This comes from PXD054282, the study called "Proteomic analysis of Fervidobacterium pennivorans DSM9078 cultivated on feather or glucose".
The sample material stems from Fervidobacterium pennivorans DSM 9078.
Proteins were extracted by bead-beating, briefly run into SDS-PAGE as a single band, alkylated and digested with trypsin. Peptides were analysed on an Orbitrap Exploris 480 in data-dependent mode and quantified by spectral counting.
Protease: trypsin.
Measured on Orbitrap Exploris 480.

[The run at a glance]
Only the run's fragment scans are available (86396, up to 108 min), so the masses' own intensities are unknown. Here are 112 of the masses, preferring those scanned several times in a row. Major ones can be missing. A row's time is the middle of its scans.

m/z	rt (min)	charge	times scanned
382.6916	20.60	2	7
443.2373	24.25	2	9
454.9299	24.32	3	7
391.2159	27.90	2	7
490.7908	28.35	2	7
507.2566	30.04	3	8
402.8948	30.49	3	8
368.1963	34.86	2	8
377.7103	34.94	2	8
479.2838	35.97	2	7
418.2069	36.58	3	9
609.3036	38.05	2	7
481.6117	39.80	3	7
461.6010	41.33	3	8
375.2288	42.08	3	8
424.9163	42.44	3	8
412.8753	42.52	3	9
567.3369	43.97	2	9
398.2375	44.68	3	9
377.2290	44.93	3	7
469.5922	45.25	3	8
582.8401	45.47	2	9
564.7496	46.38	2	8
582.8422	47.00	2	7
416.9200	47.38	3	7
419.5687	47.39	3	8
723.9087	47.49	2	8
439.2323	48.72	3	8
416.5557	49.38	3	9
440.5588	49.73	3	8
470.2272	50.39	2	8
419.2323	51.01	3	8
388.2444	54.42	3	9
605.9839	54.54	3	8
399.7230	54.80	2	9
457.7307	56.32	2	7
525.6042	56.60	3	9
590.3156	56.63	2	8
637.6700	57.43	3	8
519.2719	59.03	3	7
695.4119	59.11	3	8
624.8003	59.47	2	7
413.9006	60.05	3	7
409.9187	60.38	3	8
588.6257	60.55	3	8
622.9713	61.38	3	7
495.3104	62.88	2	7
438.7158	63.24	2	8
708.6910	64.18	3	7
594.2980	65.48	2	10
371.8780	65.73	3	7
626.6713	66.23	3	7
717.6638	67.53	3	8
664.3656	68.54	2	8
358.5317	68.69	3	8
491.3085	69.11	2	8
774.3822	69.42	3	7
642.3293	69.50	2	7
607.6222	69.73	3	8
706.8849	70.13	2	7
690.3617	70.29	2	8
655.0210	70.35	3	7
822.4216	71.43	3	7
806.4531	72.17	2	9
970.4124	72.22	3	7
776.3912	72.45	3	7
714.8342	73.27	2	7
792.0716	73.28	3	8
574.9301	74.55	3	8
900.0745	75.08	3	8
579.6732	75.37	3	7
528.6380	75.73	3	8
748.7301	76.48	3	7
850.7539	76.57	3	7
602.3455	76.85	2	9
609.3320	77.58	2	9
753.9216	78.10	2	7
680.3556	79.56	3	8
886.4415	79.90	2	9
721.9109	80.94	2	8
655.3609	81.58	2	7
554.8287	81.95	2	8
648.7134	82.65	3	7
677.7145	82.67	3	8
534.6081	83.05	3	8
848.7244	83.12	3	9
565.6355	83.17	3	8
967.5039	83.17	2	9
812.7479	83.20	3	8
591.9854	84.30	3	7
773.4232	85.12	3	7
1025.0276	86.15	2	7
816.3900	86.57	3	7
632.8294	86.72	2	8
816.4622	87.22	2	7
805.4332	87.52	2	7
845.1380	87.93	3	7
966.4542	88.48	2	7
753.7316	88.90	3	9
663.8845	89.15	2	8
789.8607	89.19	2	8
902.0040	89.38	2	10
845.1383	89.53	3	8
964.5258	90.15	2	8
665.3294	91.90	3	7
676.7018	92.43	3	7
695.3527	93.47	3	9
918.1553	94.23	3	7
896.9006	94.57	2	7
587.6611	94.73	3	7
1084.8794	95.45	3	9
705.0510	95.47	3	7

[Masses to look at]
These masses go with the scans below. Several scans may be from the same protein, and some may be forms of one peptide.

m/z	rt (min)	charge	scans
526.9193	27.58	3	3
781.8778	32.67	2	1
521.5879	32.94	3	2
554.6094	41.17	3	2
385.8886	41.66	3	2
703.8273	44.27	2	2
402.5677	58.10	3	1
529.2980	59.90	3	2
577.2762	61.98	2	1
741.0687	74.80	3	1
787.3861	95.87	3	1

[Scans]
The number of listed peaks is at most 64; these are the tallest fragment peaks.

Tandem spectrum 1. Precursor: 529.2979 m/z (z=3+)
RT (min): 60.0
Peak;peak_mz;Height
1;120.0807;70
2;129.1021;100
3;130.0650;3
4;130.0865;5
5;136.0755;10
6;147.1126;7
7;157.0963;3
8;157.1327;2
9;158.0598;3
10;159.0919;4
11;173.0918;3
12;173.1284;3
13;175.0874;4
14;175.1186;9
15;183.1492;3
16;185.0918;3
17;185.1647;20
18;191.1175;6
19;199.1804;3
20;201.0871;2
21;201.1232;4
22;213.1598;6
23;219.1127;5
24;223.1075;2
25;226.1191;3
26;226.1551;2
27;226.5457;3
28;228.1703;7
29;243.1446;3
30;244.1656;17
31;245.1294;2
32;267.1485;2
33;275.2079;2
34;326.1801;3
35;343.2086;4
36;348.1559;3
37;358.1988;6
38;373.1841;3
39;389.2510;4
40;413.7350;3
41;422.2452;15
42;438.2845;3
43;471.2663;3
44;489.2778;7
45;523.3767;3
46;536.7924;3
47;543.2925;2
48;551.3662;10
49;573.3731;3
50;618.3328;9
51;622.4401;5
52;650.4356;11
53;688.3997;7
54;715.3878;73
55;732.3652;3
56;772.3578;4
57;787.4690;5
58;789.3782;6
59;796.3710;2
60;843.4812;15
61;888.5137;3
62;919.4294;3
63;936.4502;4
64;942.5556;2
Candidate: RPLALVFGNEGSGIR
Assignment confidence: 99%
Source protein: rRNA methylase, putative, group 3 (Ferpe_1280, H9UCW7)
Marked peaks: 120.0807 imm. F, 175.1186 y_1, 438.2845 b_4, 471.2663 y_5-H2O, 489.2778 y_5, 551.3662 b_5, 622.4401 a_6, 650.4356 b_6, 715.3878 y_14++, 732.3652 y_7, 772.3578 y_8-NH3, 789.3782 y_8, 919.4294 y_9-NH3, 936.4502 y_9

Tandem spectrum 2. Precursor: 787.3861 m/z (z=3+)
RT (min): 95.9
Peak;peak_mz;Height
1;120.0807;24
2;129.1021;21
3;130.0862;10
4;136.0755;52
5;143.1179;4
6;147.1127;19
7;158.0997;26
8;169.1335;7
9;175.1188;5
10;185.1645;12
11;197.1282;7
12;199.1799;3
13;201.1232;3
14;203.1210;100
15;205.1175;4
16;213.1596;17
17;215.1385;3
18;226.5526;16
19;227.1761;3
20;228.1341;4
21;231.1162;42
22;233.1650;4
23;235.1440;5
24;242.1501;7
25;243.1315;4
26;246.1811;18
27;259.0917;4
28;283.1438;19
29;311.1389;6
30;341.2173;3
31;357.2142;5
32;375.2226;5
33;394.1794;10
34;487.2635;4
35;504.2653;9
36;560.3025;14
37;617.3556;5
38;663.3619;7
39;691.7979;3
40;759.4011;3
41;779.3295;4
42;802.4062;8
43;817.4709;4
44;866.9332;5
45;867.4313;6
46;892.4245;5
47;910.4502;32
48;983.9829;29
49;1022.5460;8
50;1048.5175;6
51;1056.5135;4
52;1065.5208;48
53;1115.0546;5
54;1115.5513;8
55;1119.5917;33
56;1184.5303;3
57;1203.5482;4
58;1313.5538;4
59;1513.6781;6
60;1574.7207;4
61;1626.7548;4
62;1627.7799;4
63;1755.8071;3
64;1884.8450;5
Candidate: MVYFSESGDRELESLIEEVK
Assignment confidence: 90%
Source protein: rRNA methylase, putative, group 3 (Ferpe_1280, H9UCW7)
Marked peaks: 120.0807 imm. F, 129.1021 y_1-H2O, 130.0862 y_1-NH3, 136.0755 imm. Y, 147.1127 y_1, 199.1799 LI-CO internal, 201.1232 SL internal, 203.1210 a_2, 215.1385 EL-CO internal, 227.1761 LI internal, 231.1162 b_2, 243.1315 EL internal, 246.1811 y_2, 259.0917 EE internal, 283.1438 YF-CO internal, 311.1389 YF internal, 357.2142 y_3-H2O, 375.2226 y_3, 394.1794 b_3, 504.2653 y_4, 617.3556 y_5, 802.4062 y_14++, 817.4709 y_7, 866.9332 y_15++, 867.4313 y_15++ iso1, 910.4502 y_16++, 983.9829 y_17++, 1056.5135 y_18-H2O++, 1065.5208 y_18++, 1115.0546 y_19++, 1115.5513 y_19++ iso1
Another precursor seems to contribute: AVGIVANQPNYLAGVLDIDSSDK/3 at m/z 787.08, with 228.1341 b_3, 341.2173 b_4, 892.4245 y_8, 1048.5175 y_10

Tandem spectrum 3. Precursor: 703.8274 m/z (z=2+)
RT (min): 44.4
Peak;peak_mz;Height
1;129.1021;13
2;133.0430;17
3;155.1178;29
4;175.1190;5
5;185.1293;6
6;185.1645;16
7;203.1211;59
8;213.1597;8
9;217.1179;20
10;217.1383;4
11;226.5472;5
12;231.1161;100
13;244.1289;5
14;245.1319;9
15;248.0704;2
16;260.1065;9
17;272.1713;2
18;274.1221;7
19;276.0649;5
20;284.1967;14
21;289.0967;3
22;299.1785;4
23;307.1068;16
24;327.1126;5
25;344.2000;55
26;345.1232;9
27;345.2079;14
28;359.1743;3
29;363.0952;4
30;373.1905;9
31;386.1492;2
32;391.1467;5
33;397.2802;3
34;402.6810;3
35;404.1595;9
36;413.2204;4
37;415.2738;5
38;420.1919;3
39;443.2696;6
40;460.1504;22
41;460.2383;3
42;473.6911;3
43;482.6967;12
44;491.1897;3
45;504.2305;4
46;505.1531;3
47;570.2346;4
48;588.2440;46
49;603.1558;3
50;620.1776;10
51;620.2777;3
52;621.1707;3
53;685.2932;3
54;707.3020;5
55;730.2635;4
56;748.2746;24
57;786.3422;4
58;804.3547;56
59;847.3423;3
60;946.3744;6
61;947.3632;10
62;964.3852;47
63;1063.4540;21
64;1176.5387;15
Candidate: VMLVC[Carbamidomethyl]PSC[Carbamidomethyl]DKPT
Assignment confidence: 99%
Source protein: Large ribosomal subunit protein uL24 (rplX, H9UD86)
Marked peaks: 133.0430 imm. C(cam), 185.1645 LV-CO internal, 203.1211 a_2, 213.1597 LV internal, 217.1179 y_2, 217.1383 ML-CO internal, 231.1161 b_2, 244.1289 DK internal, 245.1319 ML internal, 248.0704 SC[Carbamidomethyl] internal, 260.1065 VC[Carbamidomethyl] internal, 276.0649 C[Carbamidomethyl]D internal, 327.1126 C[Carbamidomethyl]PS-H2O internal, 344.2000 b_3, 345.1232 C[Carbamidomethyl]PS internal, 363.0952 SC[Carbamidomethyl]D internal, 373.1905 LVC[Carbamidomethyl] internal, 402.6810 y_7++, 404.1595 C[Carbamidomethyl]DK internal, 415.2738 a_4, 443.2696 b_4, 460.1504 PSC[Carbamidomethyl]D internal, 460.2383 y_4, 473.6911 y_8-H2O++, 482.6967 y_8++, 491.1897 SC[Carbamidomethyl]DK internal, 504.2305 MLVC[Carbamidomethyl] internal, 505.1531 C[Carbamidomethyl]PSC[Carbamidomethyl] internal, 588.2440 PSC[Carbamidomethyl]DK internal, 685.2932 PSC[Carbamidomethyl]DKP internal, 707.3020 y_6, 786.3422 y_7-H2O, 804.3547 y_7, 946.3744 y_8-H2O, 947.3632 y_8-NH3, 964.3852 y_8, 1063.4540 y_9, 1176.5387 y_10

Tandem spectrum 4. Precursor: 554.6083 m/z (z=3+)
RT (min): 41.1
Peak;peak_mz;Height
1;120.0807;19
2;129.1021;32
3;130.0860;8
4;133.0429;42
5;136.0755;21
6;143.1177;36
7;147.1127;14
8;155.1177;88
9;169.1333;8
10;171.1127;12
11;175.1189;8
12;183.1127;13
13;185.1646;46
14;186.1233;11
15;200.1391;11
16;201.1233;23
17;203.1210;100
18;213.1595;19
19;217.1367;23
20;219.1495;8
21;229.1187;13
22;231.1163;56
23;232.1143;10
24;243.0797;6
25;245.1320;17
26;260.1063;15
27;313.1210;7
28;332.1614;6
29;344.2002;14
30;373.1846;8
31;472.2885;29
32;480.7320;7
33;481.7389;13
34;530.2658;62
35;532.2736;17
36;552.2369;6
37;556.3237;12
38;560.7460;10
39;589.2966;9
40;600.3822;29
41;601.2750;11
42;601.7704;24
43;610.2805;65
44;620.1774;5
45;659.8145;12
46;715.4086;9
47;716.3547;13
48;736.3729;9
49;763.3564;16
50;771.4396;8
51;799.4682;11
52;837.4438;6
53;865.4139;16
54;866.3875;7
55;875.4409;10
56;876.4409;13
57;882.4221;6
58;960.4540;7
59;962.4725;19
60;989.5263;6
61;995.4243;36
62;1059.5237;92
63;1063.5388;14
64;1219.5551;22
Against scan 3, this peptide measures about 255.16 Da heavier. Shared peaks include scan 3's b_2 and b_3. Moved by the same mass, divided by the ion's charge: that scan's y_2 to 472.2885 (y_4 here), y_4 to 715.4086 (y_6 here), y_6 to 962.4725 (y_8 here), y_7 to 1059.5237 (y_9 here), y_7++ to 530.2658 (y_9++ here).
Candidate: VMLVC[Carbamidomethyl]PSC[Carbamidomethyl]DKPTRV
Assignment confidence: 99%
Source protein: Large ribosomal subunit protein uL24 (rplX, H9UD86)
Marked peaks: 133.0429 imm. C(cam), 185.1646 LV-CO internal, 203.1210 a_2, 213.1595 LV internal, 217.1367 ML-CO internal, 231.1163 b_2, 245.1320 ML internal, 260.1063 VC[Carbamidomethyl] internal, 344.2002 b_3, 472.2885 y_4, 481.7389 y_8++, 530.2658 y_9++, 600.3822 y_5, 601.2750 y_10-H2O++, 601.7704 y_10-NH3++, 610.2805 y_10++, 659.8145 y_11++, 715.4086 y_6, 716.3547 y_12++, 875.4409 y_7, 962.4725 y_8, 1059.5237 y_9, 1219.5551 y_10

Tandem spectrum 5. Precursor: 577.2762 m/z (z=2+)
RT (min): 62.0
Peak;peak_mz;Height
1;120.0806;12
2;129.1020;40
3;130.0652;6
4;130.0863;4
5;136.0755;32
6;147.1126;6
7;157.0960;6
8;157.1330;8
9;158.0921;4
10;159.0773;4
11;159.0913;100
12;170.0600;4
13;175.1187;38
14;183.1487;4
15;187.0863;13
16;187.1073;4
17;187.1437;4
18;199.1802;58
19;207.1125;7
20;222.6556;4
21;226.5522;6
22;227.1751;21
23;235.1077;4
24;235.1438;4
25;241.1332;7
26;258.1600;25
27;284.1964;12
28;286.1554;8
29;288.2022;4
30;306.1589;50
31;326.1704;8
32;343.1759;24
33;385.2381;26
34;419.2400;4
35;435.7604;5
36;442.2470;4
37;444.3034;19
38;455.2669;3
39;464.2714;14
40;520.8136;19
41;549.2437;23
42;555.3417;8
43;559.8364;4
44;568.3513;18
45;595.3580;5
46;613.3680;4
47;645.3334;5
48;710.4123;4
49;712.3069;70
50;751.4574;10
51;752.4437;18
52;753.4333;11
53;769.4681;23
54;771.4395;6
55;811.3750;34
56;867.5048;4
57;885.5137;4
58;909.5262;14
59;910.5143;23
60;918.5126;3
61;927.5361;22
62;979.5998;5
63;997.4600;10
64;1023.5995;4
Candidate: GVWVYGADMR
Assignment confidence: 99%
Source protein: rRNA methylase, putative, group 3 (Ferpe_1280, H9UCW7)
Marked peaks: 129.1020 a_2, 136.0755 imm. Y, 157.0960 b_2, 158.0921 y_1-NH3, 159.0913 imm. W, 175.1187 y_1, 258.1600 VW-CO internal, 286.1554 VW internal, 306.1589 y_2, 343.1759 b_3, 442.2470 b_4, 549.2437 y_5, 712.3069 y_6, 811.3750 y_7, 997.4600 y_8

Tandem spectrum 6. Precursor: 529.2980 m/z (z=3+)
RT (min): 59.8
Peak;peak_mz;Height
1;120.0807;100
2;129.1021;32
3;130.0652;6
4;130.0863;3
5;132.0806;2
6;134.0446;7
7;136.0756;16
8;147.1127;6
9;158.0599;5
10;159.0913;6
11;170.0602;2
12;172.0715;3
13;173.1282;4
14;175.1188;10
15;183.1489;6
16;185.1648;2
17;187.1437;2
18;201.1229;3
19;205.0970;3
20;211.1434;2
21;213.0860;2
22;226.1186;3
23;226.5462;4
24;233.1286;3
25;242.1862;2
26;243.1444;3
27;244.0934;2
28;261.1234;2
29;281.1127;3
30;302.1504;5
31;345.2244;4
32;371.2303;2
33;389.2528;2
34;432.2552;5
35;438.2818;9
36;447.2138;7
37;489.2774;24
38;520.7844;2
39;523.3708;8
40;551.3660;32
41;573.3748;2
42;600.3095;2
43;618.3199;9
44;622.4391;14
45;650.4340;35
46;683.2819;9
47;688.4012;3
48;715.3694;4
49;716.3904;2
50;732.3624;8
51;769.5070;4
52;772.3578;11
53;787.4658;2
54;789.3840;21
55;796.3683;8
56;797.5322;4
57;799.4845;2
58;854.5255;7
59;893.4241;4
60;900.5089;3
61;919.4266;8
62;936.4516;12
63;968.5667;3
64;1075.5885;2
The same precursor as scan 1 and at about the same time. The peaks in common include scan 1's b_4, b_5, b_6, y_1, y_5, y_7, y_8 and y_9.
Candidate: RPLALVFGNEGSGIR
Assignment confidence: 99%
Source protein: rRNA methylase, putative, group 3 (Ferpe_1280, H9UCW7)
Marked peaks: 120.0807 imm. F, 172.0715 GN internal, 175.1188 y_1, 183.1489 PL-CO internal, 205.0970 FG internal, 211.1434 PL internal, 244.0934 NE internal, 345.2244 y_3, 432.2552 y_4, 438.2818 b_4, 489.2774 y_5, 523.3708 a_5, 551.3660 b_5, 600.3095 y_6-H2O, 618.3199 y_6, 622.4391 a_6, 650.4340 b_6, 732.3624 y_7, 772.3578 y_8-NH3, 789.3840 y_8, 854.5255 b_8, 919.4266 y_9-NH3, 936.4516 y_9, 968.5667 b_9

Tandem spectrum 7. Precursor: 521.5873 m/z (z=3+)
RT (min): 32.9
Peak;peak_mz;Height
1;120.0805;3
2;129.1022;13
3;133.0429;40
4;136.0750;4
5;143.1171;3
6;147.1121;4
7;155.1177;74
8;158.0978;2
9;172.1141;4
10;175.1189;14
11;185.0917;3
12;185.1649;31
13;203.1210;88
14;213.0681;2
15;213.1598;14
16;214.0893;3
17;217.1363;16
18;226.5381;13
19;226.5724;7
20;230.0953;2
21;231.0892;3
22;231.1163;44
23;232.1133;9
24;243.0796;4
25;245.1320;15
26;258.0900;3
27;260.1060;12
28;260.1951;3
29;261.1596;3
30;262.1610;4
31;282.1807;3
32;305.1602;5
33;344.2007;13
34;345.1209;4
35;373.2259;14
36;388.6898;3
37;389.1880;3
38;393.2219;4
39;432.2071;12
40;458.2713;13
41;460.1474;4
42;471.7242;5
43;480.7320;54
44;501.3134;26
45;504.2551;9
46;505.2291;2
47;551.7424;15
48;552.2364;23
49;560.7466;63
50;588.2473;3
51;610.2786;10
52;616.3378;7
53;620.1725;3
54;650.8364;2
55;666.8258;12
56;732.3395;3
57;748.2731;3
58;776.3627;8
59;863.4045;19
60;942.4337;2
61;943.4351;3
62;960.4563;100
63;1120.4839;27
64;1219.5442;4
Relative to scan 4, this peptide measures about 99.06 Da lighter. Shared peaks include scan 4's b_2 and b_3. Shifted by that mass: scan 4's y_4 to 373.2259 (y_3 here), y_5 to 501.3134 (y_4 here), y_6 to 616.3378 (y_5 here), y_7 to 776.3627 (y_6 here), y_8 to 863.4045 (y_7 here).
Candidate: VMLVC[Carbamidomethyl]PSC[Carbamidomethyl]DKPTR
Assignment confidence: 99%
Source protein: Large ribosomal subunit protein uL24 (rplX, H9UD86)
Marked peaks: 133.0429 imm. C(cam), 175.1189 y_1, 185.0917 PS internal, 185.1649 LV-CO internal, 203.1210 a_2, 213.1598 LV internal, 217.1363 ML-CO internal, 230.0953 C[Carbamidomethyl]P-CO internal, 231.1163 b_2, 232.1133 VC[Carbamidomethyl]-CO internal, 245.1320 ML internal, 258.0900 C[Carbamidomethyl]P internal, 260.1060 VC[Carbamidomethyl] internal, 344.2007 b_3, 345.1209 C[Carbamidomethyl]PS internal, 373.2259 y_3, 388.6898 y_6++, 432.2071 y_7++, 460.1474 PSC[Carbamidomethyl]D internal, 471.7242 y_8-H2O++, 480.7320 y_8++, 501.3134 y_4, 551.7424 y_9-H2O++, 552.2364 y_9-NH3++, 560.7466 y_9++, 588.2473 PSC[Carbamidomethyl]DK internal, 610.2786 y_10++, 616.3378 y_5, 666.8258 y_11++, 732.3395 y_12++, 776.3627 y_6, 863.4045 y_7, 942.4337 y_8-H2O, 943.4351 y_8-NH3, 960.4563 y_8, 1120.4839 y_9, 1219.5442 y_10

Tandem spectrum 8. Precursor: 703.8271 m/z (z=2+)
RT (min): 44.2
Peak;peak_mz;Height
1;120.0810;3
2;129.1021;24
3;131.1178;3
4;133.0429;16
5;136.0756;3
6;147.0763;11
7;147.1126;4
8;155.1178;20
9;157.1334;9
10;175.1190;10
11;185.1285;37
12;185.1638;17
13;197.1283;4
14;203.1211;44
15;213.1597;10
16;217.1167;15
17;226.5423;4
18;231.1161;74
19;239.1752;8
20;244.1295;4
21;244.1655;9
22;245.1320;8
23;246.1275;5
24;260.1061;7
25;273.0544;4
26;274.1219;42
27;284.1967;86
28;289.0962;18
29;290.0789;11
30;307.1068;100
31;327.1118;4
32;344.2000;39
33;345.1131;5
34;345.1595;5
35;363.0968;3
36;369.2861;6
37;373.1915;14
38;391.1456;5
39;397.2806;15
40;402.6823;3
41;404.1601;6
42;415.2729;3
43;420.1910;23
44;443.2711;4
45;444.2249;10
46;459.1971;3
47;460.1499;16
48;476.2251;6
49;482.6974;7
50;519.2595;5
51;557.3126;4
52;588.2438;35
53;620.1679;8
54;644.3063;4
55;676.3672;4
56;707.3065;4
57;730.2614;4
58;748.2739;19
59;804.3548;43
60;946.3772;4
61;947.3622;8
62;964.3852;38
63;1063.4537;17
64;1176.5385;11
The same precursor as scan 3 and at about the same time. Shared peaks include that scan's y_2, y_6, y_7, y_7++, y_8, y_8++, y_9 and y_10.
Candidate: VMLVC[Carbamidomethyl]PSC[Carbamidomethyl]DKPT
Assignment confidence: 99%
Source protein: Large ribosomal subunit protein uL24 (rplX, H9UD86)
Marked peaks: 133.0429 imm. C(cam), 203.1211 a_2, 217.1167 y_2, 231.1161 b_2, 344.2000 b_3, 363.0968 SC[Carbamidomethyl]D internal, 373.1915 LVC[Carbamidomethyl] internal, 402.6823 y_7++, 404.1601 C[Carbamidomethyl]DK internal, 415.2729 a_4, 443.2711 b_4, 460.1499 PSC[Carbamidomethyl]D internal, 482.6974 y_8++, 588.2438 PSC[Carbamidomethyl]DK internal, 707.3065 y_6, 804.3548 y_7, 946.3772 y_8-H2O, 947.3622 y_8-NH3, 964.3852 y_8, 1063.4537 y_9, 1176.5385 y_10

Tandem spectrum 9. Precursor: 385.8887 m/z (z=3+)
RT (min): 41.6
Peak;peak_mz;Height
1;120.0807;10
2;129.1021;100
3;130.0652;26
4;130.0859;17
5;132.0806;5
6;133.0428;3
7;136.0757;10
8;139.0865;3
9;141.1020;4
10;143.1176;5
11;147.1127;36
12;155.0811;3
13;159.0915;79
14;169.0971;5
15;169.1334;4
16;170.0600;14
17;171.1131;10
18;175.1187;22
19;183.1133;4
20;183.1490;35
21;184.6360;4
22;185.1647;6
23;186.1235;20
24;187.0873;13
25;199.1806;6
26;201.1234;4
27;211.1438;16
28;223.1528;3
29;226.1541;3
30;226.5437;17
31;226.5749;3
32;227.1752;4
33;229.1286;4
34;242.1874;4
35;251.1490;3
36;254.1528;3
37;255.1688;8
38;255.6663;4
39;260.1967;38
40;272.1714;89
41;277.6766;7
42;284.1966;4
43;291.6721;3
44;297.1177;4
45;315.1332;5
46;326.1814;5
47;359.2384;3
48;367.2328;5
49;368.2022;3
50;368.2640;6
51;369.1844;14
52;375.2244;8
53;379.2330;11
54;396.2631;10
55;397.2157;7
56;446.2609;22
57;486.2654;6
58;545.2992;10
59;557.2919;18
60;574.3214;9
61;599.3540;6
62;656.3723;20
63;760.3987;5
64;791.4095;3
Candidate: GKPIWQADLK
Assignment confidence: 99%
Source protein: rRNA methylase, putative, group 3 (Ferpe_1280, H9UCW7)
Marked peaks: 129.1021 y_1-H2O, 130.0859 y_1-NH3, 147.1127 y_1, 159.0915 imm. W, 169.0971 b_2-NH3, 186.1235 b_2, 242.1874 y_2-H2O, 260.1967 y_2, 291.6721 b_5++, 368.2640 a_4, 375.2244 y_3, 379.2330 b_4-NH3, 396.2631 b_4, 446.2609 y_4, 557.2919 y_5-NH3, 574.3214 y_5, 760.3987 y_6
Another precursor seems to contribute: LGLVDPR/2 at m/z 385.23, with 171.1131 b_2, 175.1187 y_1, 272.1714 y_2, 284.1966 b_3, 486.2654 y_4, 599.3540 y_5, 656.3723 y_6

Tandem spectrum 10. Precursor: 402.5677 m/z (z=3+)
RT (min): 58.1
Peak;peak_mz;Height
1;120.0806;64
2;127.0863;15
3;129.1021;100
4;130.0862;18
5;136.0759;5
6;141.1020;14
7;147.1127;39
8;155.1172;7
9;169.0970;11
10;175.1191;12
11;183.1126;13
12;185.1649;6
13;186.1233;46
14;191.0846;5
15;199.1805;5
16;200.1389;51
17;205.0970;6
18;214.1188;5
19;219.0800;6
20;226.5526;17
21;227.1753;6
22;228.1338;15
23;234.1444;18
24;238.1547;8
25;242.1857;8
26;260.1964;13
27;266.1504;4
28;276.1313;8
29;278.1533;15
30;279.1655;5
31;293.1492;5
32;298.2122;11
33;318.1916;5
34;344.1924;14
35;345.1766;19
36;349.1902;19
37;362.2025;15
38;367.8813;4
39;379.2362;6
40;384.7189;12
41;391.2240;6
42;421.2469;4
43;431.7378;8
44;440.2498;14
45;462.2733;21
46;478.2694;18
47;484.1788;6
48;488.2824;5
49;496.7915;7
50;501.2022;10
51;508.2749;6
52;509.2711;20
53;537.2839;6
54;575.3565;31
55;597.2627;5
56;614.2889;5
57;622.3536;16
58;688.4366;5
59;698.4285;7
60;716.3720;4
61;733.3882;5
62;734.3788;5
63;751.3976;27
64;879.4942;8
Candidate: NVLKELFQSK
Assignment confidence: 99%
Source protein: rRNA methylase, putative, group 3 (Ferpe_1280, H9UCW7)
Marked peaks: 120.0806 imm. F, 129.1021 y_1-H2O, 130.0862 y_1-NH3, 147.1127 y_1, 186.1233 a_2, 214.1188 b_2, 234.1444 y_2, 242.1857 LK internal, 276.1313 FQ internal, 344.1924 y_3-H2O, 345.1766 y_3-NH3, 362.2025 y_3, 431.7378 y_7-NH3++, 440.2498 y_7++, 478.2694 b_8-NH3++, 488.2824 y_8-NH3++, 496.7915 y_8++, 509.2711 y_4, 622.3536 y_5, 733.3882 y_6-H2O, 751.3976 y_6, 879.4942 y_7
Another precursor seems to contribute: NLLLAMK/2 at m/z 401.75, with 228.1338 b_2, 278.1533 y_2, 349.1902 y_3, 462.2733 y_4, 575.3565 y_5, 688.4366 y_6

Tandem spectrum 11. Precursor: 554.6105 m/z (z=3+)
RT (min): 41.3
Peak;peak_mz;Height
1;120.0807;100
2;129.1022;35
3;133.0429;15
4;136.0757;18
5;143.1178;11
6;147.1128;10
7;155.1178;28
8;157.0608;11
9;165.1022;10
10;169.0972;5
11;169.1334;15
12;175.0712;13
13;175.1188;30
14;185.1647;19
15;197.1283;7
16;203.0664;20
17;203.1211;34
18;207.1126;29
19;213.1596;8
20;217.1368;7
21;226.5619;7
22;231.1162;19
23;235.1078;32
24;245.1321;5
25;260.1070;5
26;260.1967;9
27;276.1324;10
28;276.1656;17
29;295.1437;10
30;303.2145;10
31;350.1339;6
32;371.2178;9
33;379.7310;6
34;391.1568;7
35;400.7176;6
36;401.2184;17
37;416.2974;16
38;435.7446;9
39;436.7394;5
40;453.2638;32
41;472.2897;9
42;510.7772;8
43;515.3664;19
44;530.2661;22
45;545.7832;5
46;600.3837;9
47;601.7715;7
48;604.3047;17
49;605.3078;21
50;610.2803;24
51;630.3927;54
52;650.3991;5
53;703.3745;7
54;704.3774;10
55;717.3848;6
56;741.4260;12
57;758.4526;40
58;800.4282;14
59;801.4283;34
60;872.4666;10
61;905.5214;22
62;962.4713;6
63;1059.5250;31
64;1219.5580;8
Same precursor as scan 4 and at about the same time. Shared peaks include that scan's b_2, y_4, y_5, y_8, y_9, y_9++, y_10 and y_10++.
Candidate: VMLVC[Carbamidomethyl]PSC[Carbamidomethyl]DKPTRV
Assignment confidence: 90%
Source protein: Large ribosomal subunit protein uL24 (rplX, H9UD86)
Marked peaks: 133.0429 imm. C(cam), 203.1211 a_2, 231.1162 b_2, 472.2897 y_4, 530.2661 y_9++, 600.3837 y_5, 601.7715 y_10-NH3++, 610.2803 y_10++, 962.4713 y_8, 1059.5250 y_9, 1219.5580 y_10

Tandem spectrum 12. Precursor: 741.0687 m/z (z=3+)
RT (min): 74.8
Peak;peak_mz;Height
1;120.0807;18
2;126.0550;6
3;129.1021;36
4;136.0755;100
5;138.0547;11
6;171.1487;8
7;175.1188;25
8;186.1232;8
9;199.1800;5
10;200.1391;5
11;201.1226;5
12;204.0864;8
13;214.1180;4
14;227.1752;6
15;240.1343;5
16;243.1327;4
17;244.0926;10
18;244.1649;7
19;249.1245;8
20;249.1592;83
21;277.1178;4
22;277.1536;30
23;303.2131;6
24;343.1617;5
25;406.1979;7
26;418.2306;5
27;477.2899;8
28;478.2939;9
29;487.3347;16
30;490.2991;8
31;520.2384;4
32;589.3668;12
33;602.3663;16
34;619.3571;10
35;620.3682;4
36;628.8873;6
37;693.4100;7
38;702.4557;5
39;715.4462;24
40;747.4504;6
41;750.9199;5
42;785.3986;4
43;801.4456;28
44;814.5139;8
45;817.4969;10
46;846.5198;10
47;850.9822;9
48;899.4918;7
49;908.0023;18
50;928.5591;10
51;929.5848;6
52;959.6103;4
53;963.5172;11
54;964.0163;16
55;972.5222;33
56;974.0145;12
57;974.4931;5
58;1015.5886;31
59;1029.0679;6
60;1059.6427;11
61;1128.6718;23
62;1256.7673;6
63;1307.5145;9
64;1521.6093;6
Candidate: none found

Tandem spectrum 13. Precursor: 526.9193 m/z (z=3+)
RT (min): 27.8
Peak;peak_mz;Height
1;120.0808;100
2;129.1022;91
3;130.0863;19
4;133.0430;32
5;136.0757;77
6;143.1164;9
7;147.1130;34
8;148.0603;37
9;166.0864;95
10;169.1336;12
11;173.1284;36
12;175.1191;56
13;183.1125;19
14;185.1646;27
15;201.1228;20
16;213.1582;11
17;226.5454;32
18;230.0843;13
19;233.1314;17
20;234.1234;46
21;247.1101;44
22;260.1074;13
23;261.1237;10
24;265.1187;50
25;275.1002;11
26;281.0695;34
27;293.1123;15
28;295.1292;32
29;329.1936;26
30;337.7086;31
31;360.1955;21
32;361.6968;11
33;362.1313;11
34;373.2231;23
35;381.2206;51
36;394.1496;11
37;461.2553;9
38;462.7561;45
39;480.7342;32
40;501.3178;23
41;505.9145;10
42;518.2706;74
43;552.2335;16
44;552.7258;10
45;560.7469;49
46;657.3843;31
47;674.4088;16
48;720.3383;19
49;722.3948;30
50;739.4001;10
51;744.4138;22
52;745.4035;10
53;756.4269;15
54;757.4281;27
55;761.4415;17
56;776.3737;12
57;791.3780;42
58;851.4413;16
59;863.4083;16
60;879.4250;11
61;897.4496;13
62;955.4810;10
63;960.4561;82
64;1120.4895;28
Compared with scan 7, this peptide measures about 16.00 Da heavier. Shared peaks include scan 7's y_3, y_4, y_6, y_7, y_8, y_8++, y_9 and y_9++. Shifted by that mass: scan 7's b_2 to 247.1101, b_3 to 360.1955.
Candidate: VM[Oxidation]LVC[Carbamidomethyl]PSC[Carbamidomethyl]DKPTR
Assignment confidence: 99%
Source protein: Large ribosomal subunit protein uL24 (rplX, H9UD86)
Marked peaks: 133.0430 imm. C(cam), 175.1191 y_1, 183.1125 b_2-CH4SO, 247.1101 b_2, 360.1955 b_3, 373.2231 y_3, 480.7342 y_8++, 501.3178 y_4, 552.2335 y_9-NH3++, 560.7469 y_9++, 776.3737 y_6, 863.4083 y_7, 960.4561 y_8, 1120.4895 y_9

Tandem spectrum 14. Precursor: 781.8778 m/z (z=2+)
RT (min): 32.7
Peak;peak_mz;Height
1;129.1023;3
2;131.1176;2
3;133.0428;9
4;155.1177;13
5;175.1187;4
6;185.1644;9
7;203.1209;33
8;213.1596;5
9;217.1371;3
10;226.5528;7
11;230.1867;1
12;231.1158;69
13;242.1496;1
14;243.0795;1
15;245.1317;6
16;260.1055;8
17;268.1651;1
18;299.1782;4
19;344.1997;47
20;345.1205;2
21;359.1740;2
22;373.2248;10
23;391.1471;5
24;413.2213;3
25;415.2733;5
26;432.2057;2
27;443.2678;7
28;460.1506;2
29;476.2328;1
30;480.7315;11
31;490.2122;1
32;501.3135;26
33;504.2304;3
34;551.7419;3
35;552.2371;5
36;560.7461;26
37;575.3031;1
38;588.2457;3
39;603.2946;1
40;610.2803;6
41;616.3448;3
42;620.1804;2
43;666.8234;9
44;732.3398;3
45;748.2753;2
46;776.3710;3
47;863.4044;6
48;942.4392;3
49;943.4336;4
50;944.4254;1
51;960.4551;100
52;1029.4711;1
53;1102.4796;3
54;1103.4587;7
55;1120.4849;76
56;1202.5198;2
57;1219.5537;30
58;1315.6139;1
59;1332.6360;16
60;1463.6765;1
Same neutral mass as scan 7, in a different charge state and at about the same time. Recurring here: scan 7's y_8, y_8++, y_9, y_9++, y_10, y_10++, y_11++ and y_12++.
Candidate: VMLVC[Carbamidomethyl]PSC[Carbamidomethyl]DKPTR
Assignment confidence: 99%
Source protein: Large ribosomal subunit protein uL24 (rplX, H9UD86)
Marked peaks: 133.0428 imm. C(cam), 175.1187 y_1, 185.1644 LV-CO internal, 203.1209 a_2, 213.1596 LV internal, 217.1371 ML-CO internal, 231.1158 b_2, 245.1317 ML internal, 260.1055 VC[Carbamidomethyl] internal, 344.1997 b_3, 345.1205 C[Carbamidomethyl]PS internal, 415.2733 a_4, 432.2057 y_7++, 443.2678 b_4, 460.1506 PSC[Carbamidomethyl]D internal, 480.7315 y_8++, 501.3135 y_4, 504.2304 MLVC[Carbamidomethyl] internal, 551.7419 y_9-H2O++, 552.2371 y_9-NH3++, 560.7461 y_9++, 575.3031 a_5, 588.2457 PSC[Carbamidomethyl]DK internal, 603.2946 b_5, 610.2803 y_10++, 616.3448 y_5, 666.8234 y_11++, 732.3398 y_12++, 776.3710 y_6, 863.4044 y_7, 942.4392 y_8-H2O, 943.4336 y_8-NH3, 960.4551 y_8, 1102.4796 y_9-H2O, 1103.4587 y_9-NH3, 1120.4849 y_9, 1202.5198 y_10-NH3, 1219.5537 y_10, 1315.6139 y_11-NH3, 1332.6360 y_11, 1463.6765 y_12

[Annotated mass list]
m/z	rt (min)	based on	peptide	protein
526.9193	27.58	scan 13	VM[Oxidation]LVC[Carbamidomethyl]PSC[Carbamidomethyl]DKPTR	rplX
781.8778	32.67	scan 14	VMLVC[Carbamidomethyl]PSC[Carbamidomethyl]DKPTR	rplX
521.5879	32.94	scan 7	VMLVC[Carbamidomethyl]PSC[Carbamidomethyl]DKPTR	rplX
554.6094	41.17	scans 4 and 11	VMLVC[Carbamidomethyl]PSC[Carbamidomethyl]DKPTRV	rplX
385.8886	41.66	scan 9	GKPIWQADLK	rRNA methylase, putative, group 3 (H9UCW7)
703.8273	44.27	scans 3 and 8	VMLVC[Carbamidomethyl]PSC[Carbamidomethyl]DKPT	rplX
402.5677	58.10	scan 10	NVLKELFQSK	rRNA methylase, putative, group 3 (H9UCW7)
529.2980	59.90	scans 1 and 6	RPLALVFGNEGSGIR	rRNA methylase, putative, group 3 (H9UCW7)
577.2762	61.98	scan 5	GVWVYGADMR	rRNA methylase, putative, group 3 (H9UCW7)
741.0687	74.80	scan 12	not assigned	-
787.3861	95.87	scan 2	MVYFSESGDRELESLIEEVK	rRNA methylase, putative, group 3 (H9UCW7)

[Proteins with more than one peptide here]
- Scans 1, 2, 5, 6, 9 and 10: 5 peptides of rRNA methylase, putative, group 3 (Ferpe_1280, H9UCW7). These scans cover residues 7-16, 21-40 and 158-192 of its 235 residues.
- Scans 3, 4, 7, 8, 11, 13 and 14: 3 peptides of Large ribosomal subunit protein uL24 (rplX, H9UD86). These scans cover residues 70-83 of its 107 residues.